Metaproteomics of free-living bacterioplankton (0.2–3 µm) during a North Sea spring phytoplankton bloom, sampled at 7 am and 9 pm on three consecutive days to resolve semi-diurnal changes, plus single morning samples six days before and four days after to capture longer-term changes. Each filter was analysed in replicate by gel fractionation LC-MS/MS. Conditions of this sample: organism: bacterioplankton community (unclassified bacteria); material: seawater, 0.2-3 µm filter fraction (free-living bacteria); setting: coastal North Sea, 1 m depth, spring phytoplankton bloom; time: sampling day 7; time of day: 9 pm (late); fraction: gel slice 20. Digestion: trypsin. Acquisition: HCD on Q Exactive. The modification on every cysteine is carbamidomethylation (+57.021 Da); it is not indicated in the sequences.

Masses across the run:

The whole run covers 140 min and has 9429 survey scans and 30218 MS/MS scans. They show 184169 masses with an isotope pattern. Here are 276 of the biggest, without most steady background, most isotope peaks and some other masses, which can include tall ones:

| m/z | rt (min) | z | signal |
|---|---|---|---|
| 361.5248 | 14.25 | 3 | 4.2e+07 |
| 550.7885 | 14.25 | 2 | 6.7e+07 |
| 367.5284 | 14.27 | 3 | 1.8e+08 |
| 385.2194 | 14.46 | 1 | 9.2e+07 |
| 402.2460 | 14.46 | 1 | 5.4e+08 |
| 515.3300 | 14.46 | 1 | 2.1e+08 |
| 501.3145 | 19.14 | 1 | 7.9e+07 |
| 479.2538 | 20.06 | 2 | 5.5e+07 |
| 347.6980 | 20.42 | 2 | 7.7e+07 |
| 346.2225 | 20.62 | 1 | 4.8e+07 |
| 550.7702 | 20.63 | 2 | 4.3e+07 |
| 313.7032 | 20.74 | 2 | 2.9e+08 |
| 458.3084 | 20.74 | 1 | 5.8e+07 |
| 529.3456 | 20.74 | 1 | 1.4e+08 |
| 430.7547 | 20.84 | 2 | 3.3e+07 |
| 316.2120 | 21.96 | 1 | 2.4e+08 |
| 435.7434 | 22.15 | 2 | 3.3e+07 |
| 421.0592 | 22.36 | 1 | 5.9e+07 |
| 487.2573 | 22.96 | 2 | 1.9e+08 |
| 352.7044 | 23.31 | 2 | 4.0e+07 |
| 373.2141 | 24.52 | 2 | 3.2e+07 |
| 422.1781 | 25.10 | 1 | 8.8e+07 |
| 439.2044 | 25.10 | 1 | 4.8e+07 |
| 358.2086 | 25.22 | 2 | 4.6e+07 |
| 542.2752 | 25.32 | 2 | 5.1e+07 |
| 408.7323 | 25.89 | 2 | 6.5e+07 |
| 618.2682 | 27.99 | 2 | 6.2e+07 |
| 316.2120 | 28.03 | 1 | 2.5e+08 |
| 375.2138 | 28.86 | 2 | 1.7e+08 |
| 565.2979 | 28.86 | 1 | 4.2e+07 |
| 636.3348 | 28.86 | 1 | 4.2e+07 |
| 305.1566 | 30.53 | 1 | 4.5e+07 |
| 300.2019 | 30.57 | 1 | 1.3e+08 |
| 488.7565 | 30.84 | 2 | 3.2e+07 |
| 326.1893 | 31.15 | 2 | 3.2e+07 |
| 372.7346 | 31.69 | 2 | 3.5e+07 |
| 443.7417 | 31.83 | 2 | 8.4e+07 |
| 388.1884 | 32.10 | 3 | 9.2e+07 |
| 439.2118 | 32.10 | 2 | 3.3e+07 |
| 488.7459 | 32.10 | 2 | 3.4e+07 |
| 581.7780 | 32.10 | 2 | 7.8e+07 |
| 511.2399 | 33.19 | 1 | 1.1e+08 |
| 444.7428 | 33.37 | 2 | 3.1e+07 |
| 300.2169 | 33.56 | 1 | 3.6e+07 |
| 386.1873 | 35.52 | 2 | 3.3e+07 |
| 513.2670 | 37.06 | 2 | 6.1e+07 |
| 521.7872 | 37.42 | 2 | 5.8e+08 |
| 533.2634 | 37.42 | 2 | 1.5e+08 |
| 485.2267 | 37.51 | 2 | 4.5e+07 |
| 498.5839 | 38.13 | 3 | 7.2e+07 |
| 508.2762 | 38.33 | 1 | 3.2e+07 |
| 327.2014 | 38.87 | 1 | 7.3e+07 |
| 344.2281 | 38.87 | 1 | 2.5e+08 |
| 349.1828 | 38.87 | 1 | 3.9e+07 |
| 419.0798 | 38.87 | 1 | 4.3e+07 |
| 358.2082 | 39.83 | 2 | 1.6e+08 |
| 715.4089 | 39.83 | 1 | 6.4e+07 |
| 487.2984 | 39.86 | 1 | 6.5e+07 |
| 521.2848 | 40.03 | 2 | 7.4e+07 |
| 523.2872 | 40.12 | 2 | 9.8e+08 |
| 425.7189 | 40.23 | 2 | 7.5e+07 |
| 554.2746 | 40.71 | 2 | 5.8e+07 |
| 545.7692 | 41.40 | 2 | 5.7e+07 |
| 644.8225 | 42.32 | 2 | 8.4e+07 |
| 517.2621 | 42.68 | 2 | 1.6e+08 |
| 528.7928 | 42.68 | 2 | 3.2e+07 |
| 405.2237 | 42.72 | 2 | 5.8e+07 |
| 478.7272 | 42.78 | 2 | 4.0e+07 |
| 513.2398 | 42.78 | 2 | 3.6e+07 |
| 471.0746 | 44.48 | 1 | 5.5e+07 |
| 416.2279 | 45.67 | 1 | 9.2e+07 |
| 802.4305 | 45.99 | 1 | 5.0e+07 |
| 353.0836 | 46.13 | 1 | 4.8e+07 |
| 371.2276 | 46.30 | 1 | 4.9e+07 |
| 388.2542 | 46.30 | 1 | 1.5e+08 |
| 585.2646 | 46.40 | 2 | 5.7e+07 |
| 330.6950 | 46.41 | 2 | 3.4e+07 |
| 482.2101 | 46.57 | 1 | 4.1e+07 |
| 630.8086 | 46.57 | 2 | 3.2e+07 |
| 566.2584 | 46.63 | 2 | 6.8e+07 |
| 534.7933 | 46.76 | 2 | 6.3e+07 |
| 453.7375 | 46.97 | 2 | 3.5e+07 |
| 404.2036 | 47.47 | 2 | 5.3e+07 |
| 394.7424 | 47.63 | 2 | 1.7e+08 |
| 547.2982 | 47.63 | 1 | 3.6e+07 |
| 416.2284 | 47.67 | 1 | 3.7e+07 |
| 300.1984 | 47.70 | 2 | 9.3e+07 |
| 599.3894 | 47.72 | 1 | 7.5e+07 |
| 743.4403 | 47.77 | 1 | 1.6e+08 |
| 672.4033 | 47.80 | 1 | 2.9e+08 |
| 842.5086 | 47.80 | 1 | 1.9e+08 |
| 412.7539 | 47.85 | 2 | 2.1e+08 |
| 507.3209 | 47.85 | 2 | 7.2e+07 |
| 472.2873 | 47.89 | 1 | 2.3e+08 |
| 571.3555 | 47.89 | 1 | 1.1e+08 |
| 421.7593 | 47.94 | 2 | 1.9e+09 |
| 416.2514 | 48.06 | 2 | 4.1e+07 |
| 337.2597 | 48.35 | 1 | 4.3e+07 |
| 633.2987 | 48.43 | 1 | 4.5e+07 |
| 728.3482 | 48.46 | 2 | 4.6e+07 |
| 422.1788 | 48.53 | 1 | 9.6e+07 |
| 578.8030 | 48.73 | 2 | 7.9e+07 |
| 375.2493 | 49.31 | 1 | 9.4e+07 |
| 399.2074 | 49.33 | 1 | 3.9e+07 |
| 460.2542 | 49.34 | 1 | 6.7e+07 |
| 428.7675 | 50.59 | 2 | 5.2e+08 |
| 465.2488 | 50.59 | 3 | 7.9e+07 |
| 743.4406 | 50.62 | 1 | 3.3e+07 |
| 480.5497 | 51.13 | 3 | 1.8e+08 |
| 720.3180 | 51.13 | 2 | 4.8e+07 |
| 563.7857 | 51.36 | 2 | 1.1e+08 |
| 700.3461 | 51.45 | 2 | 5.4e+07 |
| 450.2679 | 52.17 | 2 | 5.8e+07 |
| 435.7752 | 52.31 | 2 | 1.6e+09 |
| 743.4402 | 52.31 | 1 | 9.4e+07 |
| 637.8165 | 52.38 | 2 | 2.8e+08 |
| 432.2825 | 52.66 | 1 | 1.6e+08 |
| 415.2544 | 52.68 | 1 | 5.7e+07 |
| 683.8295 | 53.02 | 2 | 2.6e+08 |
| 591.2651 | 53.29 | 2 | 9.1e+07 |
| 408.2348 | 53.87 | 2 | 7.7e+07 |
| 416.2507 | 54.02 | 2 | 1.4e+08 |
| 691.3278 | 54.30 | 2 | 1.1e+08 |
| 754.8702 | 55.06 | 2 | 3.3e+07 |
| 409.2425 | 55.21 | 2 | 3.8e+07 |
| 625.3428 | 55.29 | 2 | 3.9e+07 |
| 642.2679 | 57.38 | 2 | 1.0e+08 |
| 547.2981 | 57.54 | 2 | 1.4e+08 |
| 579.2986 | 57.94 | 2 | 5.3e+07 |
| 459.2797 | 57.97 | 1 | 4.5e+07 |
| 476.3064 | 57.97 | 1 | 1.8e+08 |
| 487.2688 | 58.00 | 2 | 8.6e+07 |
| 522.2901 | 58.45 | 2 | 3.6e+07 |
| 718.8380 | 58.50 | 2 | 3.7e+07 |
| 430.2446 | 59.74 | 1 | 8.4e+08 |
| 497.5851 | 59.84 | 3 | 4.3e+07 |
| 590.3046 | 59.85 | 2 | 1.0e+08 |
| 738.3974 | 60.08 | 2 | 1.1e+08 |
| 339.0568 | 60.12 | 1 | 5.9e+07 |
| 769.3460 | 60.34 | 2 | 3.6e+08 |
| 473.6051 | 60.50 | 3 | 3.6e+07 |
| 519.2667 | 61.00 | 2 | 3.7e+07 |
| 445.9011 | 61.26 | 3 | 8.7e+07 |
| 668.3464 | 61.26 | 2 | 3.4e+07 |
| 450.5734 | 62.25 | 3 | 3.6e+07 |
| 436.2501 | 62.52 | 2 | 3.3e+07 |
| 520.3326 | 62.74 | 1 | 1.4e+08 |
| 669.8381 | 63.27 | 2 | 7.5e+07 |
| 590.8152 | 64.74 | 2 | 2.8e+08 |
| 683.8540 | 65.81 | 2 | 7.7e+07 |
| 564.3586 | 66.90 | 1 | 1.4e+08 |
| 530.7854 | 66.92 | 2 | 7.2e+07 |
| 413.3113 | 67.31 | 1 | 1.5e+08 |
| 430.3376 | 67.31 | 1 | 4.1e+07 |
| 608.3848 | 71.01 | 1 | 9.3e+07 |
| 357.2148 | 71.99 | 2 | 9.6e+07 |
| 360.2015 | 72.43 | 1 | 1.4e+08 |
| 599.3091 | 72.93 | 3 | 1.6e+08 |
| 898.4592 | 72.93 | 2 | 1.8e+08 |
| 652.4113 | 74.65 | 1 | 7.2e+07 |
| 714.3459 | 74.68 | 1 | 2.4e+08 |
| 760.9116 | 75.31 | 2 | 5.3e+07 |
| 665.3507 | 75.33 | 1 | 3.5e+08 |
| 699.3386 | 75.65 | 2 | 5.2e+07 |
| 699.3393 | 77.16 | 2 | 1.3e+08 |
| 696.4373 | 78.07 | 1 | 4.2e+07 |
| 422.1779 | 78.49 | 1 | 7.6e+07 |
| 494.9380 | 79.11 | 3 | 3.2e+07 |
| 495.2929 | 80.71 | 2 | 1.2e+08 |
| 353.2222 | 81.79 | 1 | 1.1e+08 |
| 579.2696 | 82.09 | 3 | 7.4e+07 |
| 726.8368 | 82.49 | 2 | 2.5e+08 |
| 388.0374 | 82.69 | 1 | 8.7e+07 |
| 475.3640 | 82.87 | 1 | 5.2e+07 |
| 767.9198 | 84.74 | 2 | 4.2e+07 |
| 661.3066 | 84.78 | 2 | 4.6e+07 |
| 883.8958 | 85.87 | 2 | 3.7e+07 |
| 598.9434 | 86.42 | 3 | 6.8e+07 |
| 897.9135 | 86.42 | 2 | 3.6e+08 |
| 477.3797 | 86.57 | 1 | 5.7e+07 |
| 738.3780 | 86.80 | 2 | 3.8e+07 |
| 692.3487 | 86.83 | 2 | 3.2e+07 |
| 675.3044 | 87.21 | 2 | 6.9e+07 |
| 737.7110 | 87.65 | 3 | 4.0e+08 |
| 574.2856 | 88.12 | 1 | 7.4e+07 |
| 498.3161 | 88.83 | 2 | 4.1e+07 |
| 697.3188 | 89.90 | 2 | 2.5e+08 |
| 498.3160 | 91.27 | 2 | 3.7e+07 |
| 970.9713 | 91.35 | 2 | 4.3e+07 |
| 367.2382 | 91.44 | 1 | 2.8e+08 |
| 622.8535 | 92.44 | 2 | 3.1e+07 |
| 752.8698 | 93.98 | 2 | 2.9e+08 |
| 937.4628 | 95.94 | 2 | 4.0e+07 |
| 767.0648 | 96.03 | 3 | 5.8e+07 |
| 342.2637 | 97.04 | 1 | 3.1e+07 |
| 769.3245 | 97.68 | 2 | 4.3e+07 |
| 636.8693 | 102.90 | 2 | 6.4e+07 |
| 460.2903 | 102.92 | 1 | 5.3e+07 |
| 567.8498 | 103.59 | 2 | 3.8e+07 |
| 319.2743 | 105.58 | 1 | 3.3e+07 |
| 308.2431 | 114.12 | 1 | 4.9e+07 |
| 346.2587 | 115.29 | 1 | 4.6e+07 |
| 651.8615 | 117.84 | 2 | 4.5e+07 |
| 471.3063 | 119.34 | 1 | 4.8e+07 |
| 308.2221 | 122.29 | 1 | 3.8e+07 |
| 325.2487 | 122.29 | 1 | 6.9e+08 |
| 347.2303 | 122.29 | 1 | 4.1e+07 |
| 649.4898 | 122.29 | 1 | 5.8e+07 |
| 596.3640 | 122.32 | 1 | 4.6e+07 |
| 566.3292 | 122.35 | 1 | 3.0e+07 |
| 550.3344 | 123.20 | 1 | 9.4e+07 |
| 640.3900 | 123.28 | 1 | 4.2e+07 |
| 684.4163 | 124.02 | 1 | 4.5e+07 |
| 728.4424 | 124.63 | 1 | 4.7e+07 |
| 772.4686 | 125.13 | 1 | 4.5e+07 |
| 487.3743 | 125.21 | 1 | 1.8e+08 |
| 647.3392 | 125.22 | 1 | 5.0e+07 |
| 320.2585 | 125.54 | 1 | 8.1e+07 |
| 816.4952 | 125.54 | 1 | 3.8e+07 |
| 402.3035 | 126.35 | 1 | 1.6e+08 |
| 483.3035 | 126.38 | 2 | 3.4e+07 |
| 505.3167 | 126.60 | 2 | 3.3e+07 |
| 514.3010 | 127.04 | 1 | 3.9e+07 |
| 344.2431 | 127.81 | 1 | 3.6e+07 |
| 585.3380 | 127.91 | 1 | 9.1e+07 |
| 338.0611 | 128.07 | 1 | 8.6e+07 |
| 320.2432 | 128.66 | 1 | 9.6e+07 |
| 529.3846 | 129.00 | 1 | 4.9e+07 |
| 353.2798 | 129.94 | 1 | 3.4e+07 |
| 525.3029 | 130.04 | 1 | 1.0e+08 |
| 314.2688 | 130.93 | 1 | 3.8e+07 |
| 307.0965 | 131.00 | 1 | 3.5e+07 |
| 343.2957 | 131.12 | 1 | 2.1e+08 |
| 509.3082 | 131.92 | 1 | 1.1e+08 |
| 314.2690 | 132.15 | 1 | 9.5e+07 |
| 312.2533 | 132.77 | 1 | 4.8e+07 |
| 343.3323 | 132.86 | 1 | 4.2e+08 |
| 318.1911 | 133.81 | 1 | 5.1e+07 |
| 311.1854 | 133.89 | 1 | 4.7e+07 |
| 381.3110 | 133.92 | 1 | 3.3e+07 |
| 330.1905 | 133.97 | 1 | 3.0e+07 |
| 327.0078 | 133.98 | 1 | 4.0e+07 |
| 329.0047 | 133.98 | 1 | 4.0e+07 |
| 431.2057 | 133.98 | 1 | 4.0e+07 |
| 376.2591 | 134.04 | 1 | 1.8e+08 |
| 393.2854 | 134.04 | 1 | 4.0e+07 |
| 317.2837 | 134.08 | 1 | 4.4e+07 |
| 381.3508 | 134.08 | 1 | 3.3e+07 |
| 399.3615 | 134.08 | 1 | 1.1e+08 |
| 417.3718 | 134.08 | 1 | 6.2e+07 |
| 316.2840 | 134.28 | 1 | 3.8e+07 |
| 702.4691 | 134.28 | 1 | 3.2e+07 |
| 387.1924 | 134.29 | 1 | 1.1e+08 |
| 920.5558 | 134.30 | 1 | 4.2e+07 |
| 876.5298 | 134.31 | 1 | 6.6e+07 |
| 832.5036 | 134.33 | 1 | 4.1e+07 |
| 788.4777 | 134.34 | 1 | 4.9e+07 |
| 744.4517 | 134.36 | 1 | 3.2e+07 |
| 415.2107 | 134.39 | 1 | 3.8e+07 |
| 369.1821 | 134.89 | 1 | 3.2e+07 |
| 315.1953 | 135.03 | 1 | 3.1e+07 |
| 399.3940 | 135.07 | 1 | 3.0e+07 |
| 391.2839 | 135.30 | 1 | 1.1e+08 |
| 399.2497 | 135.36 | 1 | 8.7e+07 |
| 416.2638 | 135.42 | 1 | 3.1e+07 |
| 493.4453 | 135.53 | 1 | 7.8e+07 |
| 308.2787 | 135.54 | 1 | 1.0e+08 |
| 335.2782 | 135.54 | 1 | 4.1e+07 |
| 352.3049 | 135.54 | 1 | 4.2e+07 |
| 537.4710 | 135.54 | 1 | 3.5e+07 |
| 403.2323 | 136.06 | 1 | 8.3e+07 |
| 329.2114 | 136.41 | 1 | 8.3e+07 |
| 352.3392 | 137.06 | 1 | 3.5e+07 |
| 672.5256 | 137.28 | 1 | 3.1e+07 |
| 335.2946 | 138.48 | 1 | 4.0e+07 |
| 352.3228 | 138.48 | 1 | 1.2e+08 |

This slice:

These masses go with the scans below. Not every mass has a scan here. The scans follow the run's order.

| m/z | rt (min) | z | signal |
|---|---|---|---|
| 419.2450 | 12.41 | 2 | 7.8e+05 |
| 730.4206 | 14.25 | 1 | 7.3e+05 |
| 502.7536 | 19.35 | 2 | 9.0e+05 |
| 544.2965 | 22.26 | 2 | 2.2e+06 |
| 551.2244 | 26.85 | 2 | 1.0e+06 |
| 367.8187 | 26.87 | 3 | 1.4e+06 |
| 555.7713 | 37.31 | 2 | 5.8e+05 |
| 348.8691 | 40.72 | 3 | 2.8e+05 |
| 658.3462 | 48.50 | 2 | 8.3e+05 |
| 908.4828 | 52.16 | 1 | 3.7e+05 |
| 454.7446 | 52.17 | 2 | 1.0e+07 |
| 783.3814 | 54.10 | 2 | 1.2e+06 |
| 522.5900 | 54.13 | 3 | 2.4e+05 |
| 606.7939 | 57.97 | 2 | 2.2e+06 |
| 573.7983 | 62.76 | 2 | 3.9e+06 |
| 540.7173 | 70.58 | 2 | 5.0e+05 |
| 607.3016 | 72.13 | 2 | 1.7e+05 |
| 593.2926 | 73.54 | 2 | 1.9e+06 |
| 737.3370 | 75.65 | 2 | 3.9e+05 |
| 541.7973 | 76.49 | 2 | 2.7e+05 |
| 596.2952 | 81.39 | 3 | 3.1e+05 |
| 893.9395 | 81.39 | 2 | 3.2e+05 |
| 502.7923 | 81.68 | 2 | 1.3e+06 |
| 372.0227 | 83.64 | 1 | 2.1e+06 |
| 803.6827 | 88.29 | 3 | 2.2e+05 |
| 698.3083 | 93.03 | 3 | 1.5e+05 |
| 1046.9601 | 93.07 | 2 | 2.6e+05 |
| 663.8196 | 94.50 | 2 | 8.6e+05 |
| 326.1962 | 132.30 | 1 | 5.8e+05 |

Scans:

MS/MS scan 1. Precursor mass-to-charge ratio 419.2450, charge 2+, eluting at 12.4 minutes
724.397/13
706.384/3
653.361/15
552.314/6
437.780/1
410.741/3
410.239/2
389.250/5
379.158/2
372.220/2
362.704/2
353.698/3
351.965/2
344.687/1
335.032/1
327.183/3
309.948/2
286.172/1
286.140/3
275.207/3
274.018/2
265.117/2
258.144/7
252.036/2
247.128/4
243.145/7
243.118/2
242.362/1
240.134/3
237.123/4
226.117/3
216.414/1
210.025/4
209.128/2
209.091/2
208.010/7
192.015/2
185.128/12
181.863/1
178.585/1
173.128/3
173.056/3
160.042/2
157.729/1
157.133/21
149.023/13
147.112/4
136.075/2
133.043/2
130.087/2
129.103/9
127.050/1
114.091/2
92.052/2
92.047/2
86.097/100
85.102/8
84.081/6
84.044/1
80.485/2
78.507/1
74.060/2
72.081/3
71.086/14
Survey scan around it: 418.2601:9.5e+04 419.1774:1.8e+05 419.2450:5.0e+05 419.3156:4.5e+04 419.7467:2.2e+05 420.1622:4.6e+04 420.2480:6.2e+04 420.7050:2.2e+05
Assigned peaks: 74.06 = imm. T, 84.08 = imm. K-NH3, 86.10 = imm. L/I, 129.10 = y1-H2O, 130.09 = y1-NH3, 136.08 = imm. Y, 147.11 = y1, 157.13 = a2, 185.13 = b2, 237.12 = internal-TY-CO, 243.15 = internal-NK, 265.12 = internal-TY, 275.21 = y2, 286.17 = b3, 327.18 = y5++, 353.70 = y6-H2O++, 362.70 = y6++, 372.22 = y3-NH3, 379.16 = internal-TYN, 389.25 = y3, 410.24 = precursor-H2O++, 552.31 = y4, 653.36 = y5, 706.38 = y6-H2O, 724.40 = y6
Top candidate: LATYNKK (0.99)

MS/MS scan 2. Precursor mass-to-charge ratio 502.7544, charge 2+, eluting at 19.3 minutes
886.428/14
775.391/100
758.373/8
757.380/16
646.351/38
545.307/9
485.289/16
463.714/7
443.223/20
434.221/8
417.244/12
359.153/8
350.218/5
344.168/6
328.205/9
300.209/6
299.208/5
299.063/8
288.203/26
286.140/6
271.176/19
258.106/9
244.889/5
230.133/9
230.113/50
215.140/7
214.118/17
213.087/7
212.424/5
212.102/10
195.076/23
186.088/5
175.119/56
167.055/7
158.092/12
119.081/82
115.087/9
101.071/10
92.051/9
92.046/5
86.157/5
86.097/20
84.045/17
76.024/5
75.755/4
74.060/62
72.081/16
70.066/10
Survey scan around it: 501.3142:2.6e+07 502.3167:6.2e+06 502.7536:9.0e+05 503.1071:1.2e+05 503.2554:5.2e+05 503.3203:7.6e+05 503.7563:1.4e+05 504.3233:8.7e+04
Assigned peaks: 74.06 = a1, 84.05 = imm. E-H2O, 86.10 = imm. L/I, 101.07 = imm. Q, 158.09 = y1-NH3, 175.12 = y1, 212.10 = b2-H2O, 213.09 = b2-NH3, 230.11 = b2, 258.11 = internal-QE, 271.18 = y2-NH3, 288.20 = y2, 359.15 = b3, 417.24 = y3, 443.22 = y7-H2O++, 545.31 = y4, 646.35 = y5, 757.38 = y6-H2O, 758.37 = y6-NH3, 775.39 = y6, 886.43 = y7-NH3
Top candidate: TQETQQ[+0.9840]IR (0.85); or TQETQEIR (0.10)
More than one peptide fits the precursor and some of the fragments.

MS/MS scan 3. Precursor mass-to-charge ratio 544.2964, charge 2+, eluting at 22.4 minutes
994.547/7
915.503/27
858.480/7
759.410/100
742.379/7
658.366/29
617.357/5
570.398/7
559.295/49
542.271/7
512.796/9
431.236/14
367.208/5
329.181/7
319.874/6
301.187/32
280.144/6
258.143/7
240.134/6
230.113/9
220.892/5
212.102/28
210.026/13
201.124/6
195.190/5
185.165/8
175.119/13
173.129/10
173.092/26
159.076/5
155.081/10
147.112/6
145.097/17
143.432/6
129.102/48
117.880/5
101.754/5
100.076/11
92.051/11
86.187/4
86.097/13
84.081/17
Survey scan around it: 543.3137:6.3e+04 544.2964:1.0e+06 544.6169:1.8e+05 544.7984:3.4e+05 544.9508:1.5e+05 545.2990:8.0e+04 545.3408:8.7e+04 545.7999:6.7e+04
Assigned peaks: 145.10 = a2, 155.08 = b2-H2O, 159.08 = internal-TG, 173.09 = b2, 173.13 = internal-VT-CO, 175.12 = y1, 201.12 = internal-VT, 212.10 = b3-H2O, 230.11 = b3, 240.13 = internal-TGV-H2O, 258.14 = internal-TGV, 301.19 = a4, 329.18 = b4, 431.24 = y3, 542.27 = y4-NH3, 559.30 = y4, 658.37 = y5, 742.38 = y6-NH3, 759.41 = y6, 858.48 = y7, 915.50 = y8
Top candidate: ATGVTVQQQR (0.99)

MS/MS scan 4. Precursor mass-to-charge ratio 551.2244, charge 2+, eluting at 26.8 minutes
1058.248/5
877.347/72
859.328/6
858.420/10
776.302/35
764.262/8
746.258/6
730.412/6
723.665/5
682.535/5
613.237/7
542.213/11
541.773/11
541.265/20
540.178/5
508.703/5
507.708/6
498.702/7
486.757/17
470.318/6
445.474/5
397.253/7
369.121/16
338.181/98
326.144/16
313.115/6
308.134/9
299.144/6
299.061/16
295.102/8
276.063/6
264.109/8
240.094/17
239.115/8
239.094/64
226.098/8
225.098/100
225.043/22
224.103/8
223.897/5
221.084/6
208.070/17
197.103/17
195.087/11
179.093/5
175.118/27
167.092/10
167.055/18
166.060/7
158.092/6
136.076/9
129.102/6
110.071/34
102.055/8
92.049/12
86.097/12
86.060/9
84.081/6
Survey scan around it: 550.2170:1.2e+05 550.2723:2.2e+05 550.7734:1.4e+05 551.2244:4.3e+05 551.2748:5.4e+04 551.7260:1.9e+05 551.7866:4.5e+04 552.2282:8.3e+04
Assigned peaks: 110.07 = imm. H, 136.08 = imm. Y, 158.09 = y1-NH3, 175.12 = y1, 197.10 = a2, 225.10 = b2, 239.12 = internal-HT, 276.06 = internal-CD, 308.13 = b3-H2O, 326.14 = b3, 338.18 = y2, 498.70 = y7-H2O++, 507.71 = y7++, 540.18 = internal-TYCD, 542.21 = precursor-H2O++, 613.24 = y4, 746.26 = b6-H2O, 764.26 = b6, 776.30 = y5, 859.33 = y6-H2O, 877.35 = y6
Top candidate: SHTYCDYR (0.99)

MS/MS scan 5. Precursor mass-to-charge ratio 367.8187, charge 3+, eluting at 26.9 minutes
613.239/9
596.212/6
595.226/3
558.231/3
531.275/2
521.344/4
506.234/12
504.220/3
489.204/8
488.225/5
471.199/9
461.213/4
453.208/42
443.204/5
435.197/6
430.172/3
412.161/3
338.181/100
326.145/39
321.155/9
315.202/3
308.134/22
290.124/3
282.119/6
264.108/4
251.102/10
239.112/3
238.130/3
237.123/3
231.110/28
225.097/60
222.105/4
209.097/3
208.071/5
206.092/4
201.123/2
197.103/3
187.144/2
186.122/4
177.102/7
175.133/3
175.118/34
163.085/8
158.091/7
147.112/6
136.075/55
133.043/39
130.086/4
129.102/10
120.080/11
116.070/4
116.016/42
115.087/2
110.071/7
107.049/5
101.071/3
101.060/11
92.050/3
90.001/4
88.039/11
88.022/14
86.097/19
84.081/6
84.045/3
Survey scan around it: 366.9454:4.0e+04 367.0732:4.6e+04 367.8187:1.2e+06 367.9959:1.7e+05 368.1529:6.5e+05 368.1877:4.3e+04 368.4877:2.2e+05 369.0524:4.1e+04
Same neutral mass as scan 4, in a different charge state and at about the same time. Recurring here: that scan's b2, b3, y1, y2 and y4.
Assigned peaks: 88.04 = imm. D, 110.07 = imm. H, 133.04 = imm. C(cam), 136.08 = imm. Y, 158.09 = y1-NH3, 175.12 = y1, 197.10 = a2, 225.10 = b2, 239.11 = internal-HT, 308.13 = b3-H2O, 321.16 = y2-NH3, 326.15 = b3, 338.18 = y2, 430.17 = y6-H2O++, 435.20 = y3-H2O, 453.21 = y3, 461.21 = a4, 471.20 = b4-H2O, 489.20 = b4, 595.23 = y4-H2O, 596.21 = y4-NH3, 613.24 = y4
Top candidate: SHTYCDYR (0.99)

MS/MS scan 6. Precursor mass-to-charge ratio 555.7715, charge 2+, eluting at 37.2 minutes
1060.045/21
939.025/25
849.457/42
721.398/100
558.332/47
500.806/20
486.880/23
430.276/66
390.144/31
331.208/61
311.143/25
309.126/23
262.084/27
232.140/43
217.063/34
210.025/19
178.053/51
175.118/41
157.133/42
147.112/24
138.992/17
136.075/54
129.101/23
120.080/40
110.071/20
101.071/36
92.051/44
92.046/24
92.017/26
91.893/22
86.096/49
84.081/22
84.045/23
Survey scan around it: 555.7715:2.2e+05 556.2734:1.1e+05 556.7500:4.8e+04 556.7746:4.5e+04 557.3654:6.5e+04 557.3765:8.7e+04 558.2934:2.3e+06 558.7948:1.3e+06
Assigned peaks: 84.05 = imm. Q-NH3, 101.07 = imm. Q, 136.08 = imm. Y, 175.12 = y1, 232.14 = y2, 262.08 = b2, 331.21 = y3, 390.14 = b3, 430.28 = y4, 558.33 = y5, 721.40 = y6, 849.46 = y7
Top candidate: M[+15.9949]NQYQVVGR (0.99)

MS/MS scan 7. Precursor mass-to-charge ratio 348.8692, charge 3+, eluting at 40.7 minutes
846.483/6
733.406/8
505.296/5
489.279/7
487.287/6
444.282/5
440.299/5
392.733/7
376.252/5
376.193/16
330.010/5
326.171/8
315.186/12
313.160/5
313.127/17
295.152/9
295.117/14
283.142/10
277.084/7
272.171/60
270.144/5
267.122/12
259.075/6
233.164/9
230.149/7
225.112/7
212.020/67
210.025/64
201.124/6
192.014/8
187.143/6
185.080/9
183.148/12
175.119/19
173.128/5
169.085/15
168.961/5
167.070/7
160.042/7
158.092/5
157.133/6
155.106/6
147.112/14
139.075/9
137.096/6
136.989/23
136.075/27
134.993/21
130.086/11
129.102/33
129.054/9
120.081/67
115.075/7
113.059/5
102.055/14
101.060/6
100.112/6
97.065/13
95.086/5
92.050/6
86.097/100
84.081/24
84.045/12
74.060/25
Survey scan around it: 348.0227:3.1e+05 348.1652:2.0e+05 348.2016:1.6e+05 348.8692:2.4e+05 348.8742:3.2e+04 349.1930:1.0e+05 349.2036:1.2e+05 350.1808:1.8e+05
Assigned peaks: 74.06 = y1++, 84.05 = imm. E-H2O, 84.08 = imm. K-NH3, 86.10 = imm. L/I, 102.06 = imm. E, 129.10 = y1-H2O, 130.09 = y1-NH3, 147.11 = y1, 315.19 = y8+++, 376.25 = y3, 487.29 = y4-H2O, 505.30 = y4, 733.41 = y6, 846.48 = y7
Top candidate: TPLDIETKK (0.80); or other (0.20)

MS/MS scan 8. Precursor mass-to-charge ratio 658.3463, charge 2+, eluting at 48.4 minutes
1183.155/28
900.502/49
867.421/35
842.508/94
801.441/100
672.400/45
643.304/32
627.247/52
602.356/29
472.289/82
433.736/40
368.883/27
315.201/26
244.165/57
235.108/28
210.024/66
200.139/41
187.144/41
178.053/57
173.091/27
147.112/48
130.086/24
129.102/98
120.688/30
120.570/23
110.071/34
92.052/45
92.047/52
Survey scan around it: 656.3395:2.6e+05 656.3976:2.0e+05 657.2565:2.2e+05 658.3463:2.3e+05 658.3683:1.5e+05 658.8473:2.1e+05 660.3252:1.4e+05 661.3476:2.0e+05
Assigned peaks: 129.10 = y1-H2O, 130.09 = y1-NH3, 147.11 = y1, 173.09 = b2, 244.17 = y2, 315.20 = y3, 602.36 = y6, 643.30 = b8, 801.44 = y9, 900.50 = y10
Top candidate: ATGGEVGAASSLAPK (0.99)

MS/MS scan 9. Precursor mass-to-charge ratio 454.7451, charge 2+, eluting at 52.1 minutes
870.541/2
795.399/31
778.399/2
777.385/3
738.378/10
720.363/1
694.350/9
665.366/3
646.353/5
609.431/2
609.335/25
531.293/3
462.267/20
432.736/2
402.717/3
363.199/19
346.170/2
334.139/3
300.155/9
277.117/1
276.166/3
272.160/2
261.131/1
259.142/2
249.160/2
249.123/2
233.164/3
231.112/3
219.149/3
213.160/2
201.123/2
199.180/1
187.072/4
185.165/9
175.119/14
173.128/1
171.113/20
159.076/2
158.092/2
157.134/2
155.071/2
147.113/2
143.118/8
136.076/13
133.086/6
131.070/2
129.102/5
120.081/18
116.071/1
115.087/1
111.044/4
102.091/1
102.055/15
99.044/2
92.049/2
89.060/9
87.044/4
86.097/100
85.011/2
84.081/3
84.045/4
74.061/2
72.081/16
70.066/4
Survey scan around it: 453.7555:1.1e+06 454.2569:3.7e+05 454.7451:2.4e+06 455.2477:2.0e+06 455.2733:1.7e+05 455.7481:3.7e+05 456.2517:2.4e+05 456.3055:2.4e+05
Assigned peaks: 72.08 = imm. V, 74.06 = imm. T, 84.05 = imm. E-H2O, 86.10 = imm. L/I, 102.06 = imm. E, 120.08 = imm. F, 143.12 = a2, 158.09 = y1-NH3, 159.08 = internal-GE-CO, 171.11 = b2, 175.12 = y1, 187.07 = internal-GE, 249.12 = internal-EF-CO, 259.14 = y2-NH3, 272.16 = a3, 276.17 = y2, 277.12 = internal-EF, 300.16 = b3, 334.14 = internal-GEF, 346.17 = y3-NH3, 363.20 = y3, 462.27 = y4, 609.34 = y5, 720.36 = y6-H2O, 738.38 = y6, 777.39 = y7-H2O, 795.40 = y7
Top candidate: LGEFVSTR (0.99)

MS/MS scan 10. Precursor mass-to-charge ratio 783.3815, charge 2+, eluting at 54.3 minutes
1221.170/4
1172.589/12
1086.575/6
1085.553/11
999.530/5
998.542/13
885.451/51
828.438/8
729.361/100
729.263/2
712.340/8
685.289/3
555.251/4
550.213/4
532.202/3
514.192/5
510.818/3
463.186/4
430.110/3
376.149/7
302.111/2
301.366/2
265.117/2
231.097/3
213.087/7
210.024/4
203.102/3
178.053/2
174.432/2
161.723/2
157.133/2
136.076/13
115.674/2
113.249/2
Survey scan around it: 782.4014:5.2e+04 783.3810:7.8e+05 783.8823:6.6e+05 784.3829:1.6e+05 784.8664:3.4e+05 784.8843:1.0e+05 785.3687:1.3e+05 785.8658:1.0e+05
Assigned peaks: 136.08 = imm. Y, 203.10 = a2, 213.09 = b2-H2O, 231.10 = b2, 265.12 = internal-TY, 376.15 = b3-H2O, 463.19 = b4-H2O, 550.21 = b5-H2O, 555.25 = internal-PANSNA, 712.34 = y7-NH3, 729.36 = y7, 828.44 = y8, 885.45 = y9, 998.54 = y10, 1085.55 = y11, 1172.59 = y12
Top candidate: ETYSSLGVPANSNAR (0.99)

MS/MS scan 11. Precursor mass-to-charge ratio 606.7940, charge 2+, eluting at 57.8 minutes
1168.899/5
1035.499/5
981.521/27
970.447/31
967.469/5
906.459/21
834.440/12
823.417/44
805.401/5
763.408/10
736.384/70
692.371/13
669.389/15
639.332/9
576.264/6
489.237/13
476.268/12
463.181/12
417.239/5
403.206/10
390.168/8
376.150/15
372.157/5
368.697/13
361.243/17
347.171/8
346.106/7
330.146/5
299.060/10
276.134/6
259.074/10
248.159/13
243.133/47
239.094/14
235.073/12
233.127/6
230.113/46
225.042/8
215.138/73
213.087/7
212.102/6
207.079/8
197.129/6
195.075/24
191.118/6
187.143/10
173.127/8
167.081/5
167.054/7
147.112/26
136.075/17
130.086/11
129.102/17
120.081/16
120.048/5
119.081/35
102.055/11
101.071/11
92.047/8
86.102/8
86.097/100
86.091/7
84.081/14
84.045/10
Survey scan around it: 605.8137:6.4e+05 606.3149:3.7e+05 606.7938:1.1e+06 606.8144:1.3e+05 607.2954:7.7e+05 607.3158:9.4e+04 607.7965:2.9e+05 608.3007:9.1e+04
Assigned peaks: 84.05 = imm. E-H2O, 84.08 = imm. K-NH3, 86.10 = imm. L/I, 102.06 = imm. E, 129.10 = y1-H2O, 130.09 = y1-NH3, 136.08 = imm. Y, 147.11 = y1, 207.08 = internal-M[+15.9949]S-CO, 215.14 = a2, 235.07 = internal-M[+15.9949]S, 243.13 = b2, 248.16 = y2, 361.24 = y3, 368.70 = y6++, 372.16 = b3-H2O, 376.15 = internal-PYD, 390.17 = b3, 403.21 = y7-H2O++, 463.18 = internal-SPYD, 476.27 = y4, 639.33 = y5, 736.38 = y6, 805.40 = y7-H2O, 823.42 = y7, 970.45 = y8, 1035.50 = y9-CH4SO
Top candidate: LEM[+15.9949]SPYDLTK (0.99)

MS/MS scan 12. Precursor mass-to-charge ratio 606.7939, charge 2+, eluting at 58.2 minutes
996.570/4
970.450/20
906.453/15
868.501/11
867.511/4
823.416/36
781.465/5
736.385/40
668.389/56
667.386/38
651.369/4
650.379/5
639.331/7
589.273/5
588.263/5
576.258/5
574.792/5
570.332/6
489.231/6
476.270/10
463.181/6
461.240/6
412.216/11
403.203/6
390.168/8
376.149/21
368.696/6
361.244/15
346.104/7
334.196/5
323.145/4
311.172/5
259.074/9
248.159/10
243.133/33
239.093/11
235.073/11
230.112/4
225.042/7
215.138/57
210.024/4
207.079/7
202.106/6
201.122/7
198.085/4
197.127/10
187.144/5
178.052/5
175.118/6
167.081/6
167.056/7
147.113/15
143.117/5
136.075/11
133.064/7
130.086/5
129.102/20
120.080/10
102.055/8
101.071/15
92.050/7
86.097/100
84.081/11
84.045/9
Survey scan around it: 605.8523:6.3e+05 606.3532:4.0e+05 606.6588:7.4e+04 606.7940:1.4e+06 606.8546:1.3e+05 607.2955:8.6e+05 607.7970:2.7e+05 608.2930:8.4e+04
The same precursor as scan 11 and at about the same time. Recurring here: that scan's y2, y3, y4, y5, y6, y6++, y7 and y8.
Assigned peaks: 84.05 = imm. E-H2O, 84.08 = imm. K-NH3, 86.10 = imm. L/I, 102.06 = imm. E, 129.10 = y1-H2O, 130.09 = y1-NH3, 136.08 = imm. Y, 147.11 = y1, 207.08 = internal-M[+15.9949]S-CO, 215.14 = a2, 235.07 = internal-M[+15.9949]S, 243.13 = b2, 248.16 = y2, 361.24 = y3, 368.70 = y6++, 376.15 = internal-PYD, 390.17 = b3, 403.20 = y7-H2O++, 412.22 = y7++, 463.18 = internal-SPYD, 476.27 = y4, 489.23 = internal-PYDL, 574.79 = precursor-CH4SO++, 639.33 = y5, 736.39 = y6, 823.42 = y7, 906.45 = y8-CH4SO, 970.45 = y8
Top candidate: LEM[+15.9949]SPYDLTK (0.99)

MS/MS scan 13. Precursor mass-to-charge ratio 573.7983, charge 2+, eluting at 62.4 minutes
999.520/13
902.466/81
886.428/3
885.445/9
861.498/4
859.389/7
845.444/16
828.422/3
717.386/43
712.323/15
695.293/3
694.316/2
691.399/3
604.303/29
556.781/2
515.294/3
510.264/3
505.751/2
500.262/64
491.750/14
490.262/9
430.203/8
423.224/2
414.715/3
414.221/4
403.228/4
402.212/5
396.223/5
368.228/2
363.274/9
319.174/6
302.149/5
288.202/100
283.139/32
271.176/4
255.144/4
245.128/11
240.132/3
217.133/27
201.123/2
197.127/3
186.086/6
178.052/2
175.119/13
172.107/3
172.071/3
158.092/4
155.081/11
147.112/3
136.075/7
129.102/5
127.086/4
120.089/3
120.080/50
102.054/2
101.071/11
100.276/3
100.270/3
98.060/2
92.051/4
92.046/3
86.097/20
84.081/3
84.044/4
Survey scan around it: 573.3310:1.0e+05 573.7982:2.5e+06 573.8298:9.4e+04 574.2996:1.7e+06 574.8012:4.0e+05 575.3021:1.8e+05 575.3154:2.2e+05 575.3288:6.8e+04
Assigned peaks: 84.04 = imm. Q-NH3, 86.10 = imm. L/I, 101.07 = imm. Q, 120.08 = imm. F, 127.09 = internal-PG-CO, 155.08 = internal-PG, 158.09 = y1-NH3, 175.12 = y1, 186.09 = internal-GQ, 217.13 = a2, 245.13 = b2, 271.18 = y2-NH3, 283.14 = internal-PGQ, 288.20 = y2, 302.15 = b3, 396.22 = internal-PGQL, 402.21 = a4, 403.23 = y3, 414.22 = y7-H2O++, 414.72 = y7-NH3++, 423.22 = y7++, 430.20 = b4, 490.26 = y4, 491.75 = y9-NH3++, 500.26 = y9++, 510.26 = internal-PGQLN, 604.30 = y5, 717.39 = y6, 828.42 = y7-NH3, 845.44 = y7, 859.39 = b8, 885.45 = y8-NH3, 902.47 = y8, 999.52 = y9
Top candidate: FPGQLNSDLR (0.99)

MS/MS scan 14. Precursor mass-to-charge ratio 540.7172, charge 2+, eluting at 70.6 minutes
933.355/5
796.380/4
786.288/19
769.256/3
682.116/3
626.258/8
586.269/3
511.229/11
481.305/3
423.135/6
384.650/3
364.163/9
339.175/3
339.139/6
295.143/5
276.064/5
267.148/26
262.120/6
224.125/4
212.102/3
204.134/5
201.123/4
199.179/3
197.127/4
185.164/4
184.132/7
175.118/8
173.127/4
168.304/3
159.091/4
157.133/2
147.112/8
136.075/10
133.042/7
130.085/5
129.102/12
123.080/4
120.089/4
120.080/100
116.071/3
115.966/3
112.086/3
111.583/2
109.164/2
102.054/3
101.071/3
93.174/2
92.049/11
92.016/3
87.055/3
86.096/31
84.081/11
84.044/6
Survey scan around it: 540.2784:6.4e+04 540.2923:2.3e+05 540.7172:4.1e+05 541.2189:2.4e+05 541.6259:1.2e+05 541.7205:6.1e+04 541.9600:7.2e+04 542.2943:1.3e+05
Assigned peaks: 84.08 = imm. K-NH3, 120.08 = imm. F, 129.10 = y1-H2O, 130.09 = y1-NH3, 133.04 = imm. C(cam), 147.11 = y1, 204.13 = y2, 267.15 = a2, 276.06 = internal-CD, 295.14 = b2, 364.16 = y3, 511.23 = y4, 626.26 = y5, 769.26 = y6-NH3, 786.29 = y6, 933.36 = y7
Top candidate: FFCDFCGK (0.99)

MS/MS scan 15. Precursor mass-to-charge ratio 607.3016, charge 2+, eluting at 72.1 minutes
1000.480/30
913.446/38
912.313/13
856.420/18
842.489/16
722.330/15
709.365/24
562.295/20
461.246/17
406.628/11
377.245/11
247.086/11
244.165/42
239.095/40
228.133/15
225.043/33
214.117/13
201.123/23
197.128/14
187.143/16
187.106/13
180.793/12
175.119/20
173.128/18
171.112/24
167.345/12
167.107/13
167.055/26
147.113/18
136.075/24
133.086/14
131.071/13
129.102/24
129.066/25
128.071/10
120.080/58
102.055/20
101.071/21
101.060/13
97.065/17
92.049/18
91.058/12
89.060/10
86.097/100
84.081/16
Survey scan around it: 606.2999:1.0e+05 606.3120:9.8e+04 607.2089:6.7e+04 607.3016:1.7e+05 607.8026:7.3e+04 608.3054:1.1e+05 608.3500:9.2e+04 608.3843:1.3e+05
Assigned peaks: 120.08 = imm. F, 175.12 = y1, 214.12 = b3, 461.25 = y5, 562.30 = y6, 709.37 = y7, 856.42 = y8, 913.45 = y9, 1000.48 = y10
Top candidate: GGVSGFFTGTGAR (0.99)

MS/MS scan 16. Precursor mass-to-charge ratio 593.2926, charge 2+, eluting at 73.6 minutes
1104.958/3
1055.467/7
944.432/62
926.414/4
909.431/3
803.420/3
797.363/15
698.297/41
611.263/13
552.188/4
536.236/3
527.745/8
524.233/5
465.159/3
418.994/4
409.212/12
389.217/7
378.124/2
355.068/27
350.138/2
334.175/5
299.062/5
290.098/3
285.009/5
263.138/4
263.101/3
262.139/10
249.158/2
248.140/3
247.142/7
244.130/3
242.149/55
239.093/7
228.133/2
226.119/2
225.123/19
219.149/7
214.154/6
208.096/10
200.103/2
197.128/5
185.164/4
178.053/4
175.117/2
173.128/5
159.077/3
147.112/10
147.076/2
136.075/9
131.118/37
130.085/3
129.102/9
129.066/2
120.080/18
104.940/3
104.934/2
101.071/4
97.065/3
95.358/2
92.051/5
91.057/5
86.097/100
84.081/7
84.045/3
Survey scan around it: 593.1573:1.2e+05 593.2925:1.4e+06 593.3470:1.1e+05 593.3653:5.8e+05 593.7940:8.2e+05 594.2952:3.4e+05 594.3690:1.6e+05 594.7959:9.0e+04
Assigned peaks: no ion series assigned
Top candidate: no reliable match

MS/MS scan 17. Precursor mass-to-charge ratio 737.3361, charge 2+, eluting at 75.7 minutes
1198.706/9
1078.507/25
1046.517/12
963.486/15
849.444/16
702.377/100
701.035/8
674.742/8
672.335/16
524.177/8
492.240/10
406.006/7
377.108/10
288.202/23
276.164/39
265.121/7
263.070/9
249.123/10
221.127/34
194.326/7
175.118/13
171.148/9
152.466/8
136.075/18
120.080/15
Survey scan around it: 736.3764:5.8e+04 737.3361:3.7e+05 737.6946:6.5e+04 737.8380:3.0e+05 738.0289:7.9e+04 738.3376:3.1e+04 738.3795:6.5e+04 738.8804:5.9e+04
Assigned peaks: 120.08 = imm. F, 175.12 = y1, 221.13 = a2, 249.12 = b2, 263.07 = internal-M[+15.9949]D, 276.16 = y2, 492.24 = y4, 524.18 = internal-FM[+15.9949]DN, 702.38 = y6, 849.44 = y7, 963.49 = y8, 1078.51 = y9
Top candidate: TFM[+15.9949]DNFPITDTR (0.99)

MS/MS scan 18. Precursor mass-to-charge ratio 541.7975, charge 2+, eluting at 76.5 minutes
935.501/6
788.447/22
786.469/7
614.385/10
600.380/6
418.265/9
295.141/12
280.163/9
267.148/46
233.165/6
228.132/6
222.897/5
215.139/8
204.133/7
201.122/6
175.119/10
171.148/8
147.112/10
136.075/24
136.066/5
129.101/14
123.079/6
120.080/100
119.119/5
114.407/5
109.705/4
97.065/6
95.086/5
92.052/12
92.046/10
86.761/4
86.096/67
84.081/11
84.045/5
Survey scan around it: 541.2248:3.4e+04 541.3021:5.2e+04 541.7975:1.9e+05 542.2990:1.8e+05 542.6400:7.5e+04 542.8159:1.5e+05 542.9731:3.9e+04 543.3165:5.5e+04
Assigned peaks: 84.08 = imm. K-NH3, 86.10 = imm. L/I, 120.08 = imm. F, 129.10 = y1-H2O, 147.11 = y1, 201.12 = internal-VT, 204.13 = y2, 215.14 = internal-TL, 267.15 = a2, 295.14 = b2, 418.27 = y4, 614.39 = y6, 788.45 = y8
Top candidate: FFSSPVTLGK (0.99)

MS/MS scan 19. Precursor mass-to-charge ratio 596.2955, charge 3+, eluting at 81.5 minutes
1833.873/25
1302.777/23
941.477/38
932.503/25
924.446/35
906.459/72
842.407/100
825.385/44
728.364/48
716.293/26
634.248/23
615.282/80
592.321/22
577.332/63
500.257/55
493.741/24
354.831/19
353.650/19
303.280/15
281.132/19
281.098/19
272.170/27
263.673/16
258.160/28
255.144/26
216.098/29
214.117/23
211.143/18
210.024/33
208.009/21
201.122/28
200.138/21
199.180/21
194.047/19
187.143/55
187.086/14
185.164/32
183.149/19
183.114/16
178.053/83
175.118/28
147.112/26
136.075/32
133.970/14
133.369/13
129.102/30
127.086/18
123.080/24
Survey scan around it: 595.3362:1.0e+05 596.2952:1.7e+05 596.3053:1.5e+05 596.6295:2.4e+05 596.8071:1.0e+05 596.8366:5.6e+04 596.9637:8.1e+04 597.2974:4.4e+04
Assigned peaks: 175.12 = y1, 255.14 = y2-NH3, 272.17 = y2, 500.26 = y4, 615.28 = y5, 634.25 = b6, 716.29 = b7-NH3, 728.36 = y6, 825.39 = y7-NH3, 842.41 = y7, 924.45 = y8-NH3, 941.48 = y8
Top candidate: FDDNAAVIVNLDNNPR (0.99)

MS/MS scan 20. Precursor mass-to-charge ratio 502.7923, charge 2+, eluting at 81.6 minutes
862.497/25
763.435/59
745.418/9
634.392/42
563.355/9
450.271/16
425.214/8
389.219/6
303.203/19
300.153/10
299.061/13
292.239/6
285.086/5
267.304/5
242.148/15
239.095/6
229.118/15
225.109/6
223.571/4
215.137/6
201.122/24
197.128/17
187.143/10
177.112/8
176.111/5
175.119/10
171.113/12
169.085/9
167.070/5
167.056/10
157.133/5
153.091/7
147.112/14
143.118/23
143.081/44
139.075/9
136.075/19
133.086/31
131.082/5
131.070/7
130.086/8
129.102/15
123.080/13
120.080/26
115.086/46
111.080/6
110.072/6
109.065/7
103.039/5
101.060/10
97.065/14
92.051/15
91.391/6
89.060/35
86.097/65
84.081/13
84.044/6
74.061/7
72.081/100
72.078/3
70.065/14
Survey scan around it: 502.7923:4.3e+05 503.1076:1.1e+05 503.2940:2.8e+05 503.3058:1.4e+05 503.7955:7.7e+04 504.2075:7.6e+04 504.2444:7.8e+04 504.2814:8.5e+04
Assigned peaks: 72.08 = imm. V, 84.04 = imm. E-H2O, 84.08 = imm. K-NH3, 86.10 = imm. L/I, 115.09 = a2, 120.08 = imm. F, 129.10 = y1-H2O, 130.09 = y1-NH3, 143.08 = b2, 143.12 = internal-AV-CO, 147.11 = y1, 171.11 = internal-AV, 201.12 = internal-VE-CO, 229.12 = internal-VE, 242.15 = b3, 300.15 = internal-AVE, 303.20 = y3, 389.22 = internal-ALFG, 450.27 = y4, 563.36 = y5, 634.39 = y6, 745.42 = y7-H2O, 763.44 = y7, 862.50 = y8
Top candidate: AAVEALFGVK (0.99)

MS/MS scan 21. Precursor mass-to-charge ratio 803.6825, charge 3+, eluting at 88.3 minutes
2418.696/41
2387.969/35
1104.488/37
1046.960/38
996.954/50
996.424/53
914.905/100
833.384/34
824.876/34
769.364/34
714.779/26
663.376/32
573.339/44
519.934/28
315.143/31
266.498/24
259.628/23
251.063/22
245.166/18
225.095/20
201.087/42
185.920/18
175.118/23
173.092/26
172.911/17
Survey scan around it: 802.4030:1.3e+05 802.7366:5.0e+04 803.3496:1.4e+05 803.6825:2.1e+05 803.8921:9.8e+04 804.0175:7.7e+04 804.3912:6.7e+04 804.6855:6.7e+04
Assigned peaks: 173.09 = a2, 175.12 = y1, 201.09 = b2, 769.36 = y12++, 824.88 = y13-NH3++, 833.38 = y13++, 914.91 = y14++, 996.42 = y15++, 1046.96 = y16++, 1104.49 = y17++
Top candidate: AEDTYYQANNWAAYDDWRR with an M+1 precursor (0.90)

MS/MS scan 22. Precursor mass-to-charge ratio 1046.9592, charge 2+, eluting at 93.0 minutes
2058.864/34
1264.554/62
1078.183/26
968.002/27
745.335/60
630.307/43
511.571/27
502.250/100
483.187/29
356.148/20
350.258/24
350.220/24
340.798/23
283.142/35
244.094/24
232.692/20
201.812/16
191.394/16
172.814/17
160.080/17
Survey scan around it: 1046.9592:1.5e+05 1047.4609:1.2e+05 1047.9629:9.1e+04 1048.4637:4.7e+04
Assigned peaks: 244.09 = internal-DQ, 283.14 = a2, 483.19 = b4, 502.25 = y4, 630.31 = y6, 745.34 = y7, 1264.55 = y11
Top candidate: YFGDFQAYDQIDGAPEEK (0.90)

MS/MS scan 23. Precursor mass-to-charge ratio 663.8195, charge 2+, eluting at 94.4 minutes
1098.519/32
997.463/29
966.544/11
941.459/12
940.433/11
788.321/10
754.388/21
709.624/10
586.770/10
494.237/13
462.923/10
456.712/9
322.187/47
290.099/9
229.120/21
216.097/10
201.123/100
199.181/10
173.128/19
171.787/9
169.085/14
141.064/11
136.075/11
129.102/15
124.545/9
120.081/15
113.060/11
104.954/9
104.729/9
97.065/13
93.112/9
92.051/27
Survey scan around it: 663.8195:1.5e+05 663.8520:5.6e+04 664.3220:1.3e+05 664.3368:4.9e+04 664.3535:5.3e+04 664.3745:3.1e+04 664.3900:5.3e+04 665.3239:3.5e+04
Assigned peaks: 120.08 = imm. F, 201.12 = a2, 216.10 = internal-TGG, 229.12 = b2, 322.19 = y2, 494.24 = y4, 754.39 = y6, 997.46 = y9, 1098.52 = y10
Top candidate: DITGGEFIGDFR (0.90)

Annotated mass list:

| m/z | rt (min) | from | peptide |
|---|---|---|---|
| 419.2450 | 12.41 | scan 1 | LATYNKK |
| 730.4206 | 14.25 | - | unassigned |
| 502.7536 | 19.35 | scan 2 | TQETQQ[+0.9840]IR |
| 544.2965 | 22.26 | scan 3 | ATGVTVQQQR |
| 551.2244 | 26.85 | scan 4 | SHTYCDYR |
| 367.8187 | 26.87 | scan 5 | SHTYCDYR |
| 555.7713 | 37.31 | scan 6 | M[+15.9949]NQYQVVGR |
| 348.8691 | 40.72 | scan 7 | TPLDIETKK (uncertain) |
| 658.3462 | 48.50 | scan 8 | ATGGEVGAASSLAPK |
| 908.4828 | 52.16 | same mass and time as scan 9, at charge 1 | LGEFVSTR |
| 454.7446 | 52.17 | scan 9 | LGEFVSTR |
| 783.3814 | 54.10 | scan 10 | ETYSSLGVPANSNAR |
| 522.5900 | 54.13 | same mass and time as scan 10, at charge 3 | ETYSSLGVPANSNAR |
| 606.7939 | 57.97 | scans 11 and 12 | LEM[+15.9949]SPYDLTK |
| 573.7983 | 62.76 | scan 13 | FPGQLNSDLR |
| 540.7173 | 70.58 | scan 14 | FFCDFCGK |
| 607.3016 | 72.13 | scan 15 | GGVSGFFTGTGAR |
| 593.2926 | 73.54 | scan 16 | unassigned |
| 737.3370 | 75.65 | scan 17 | TFM[+15.9949]DNFPITDTR |
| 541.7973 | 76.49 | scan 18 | FFSSPVTLGK |
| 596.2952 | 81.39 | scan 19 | FDDNAAVIVNLDNNPR |
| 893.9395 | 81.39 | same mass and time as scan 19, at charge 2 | FDDNAAVIVNLDNNPR |
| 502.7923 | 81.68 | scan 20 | AAVEALFGVK |
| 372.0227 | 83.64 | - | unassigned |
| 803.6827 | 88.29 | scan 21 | AEDTYYQANNWAAYDDWRR with an M+1 precursor |
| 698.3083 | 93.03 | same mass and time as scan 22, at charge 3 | YFGDFQAYDQIDGAPEEK |
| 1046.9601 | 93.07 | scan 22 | YFGDFQAYDQIDGAPEEK |
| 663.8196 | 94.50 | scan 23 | DITGGEFIGDFR |
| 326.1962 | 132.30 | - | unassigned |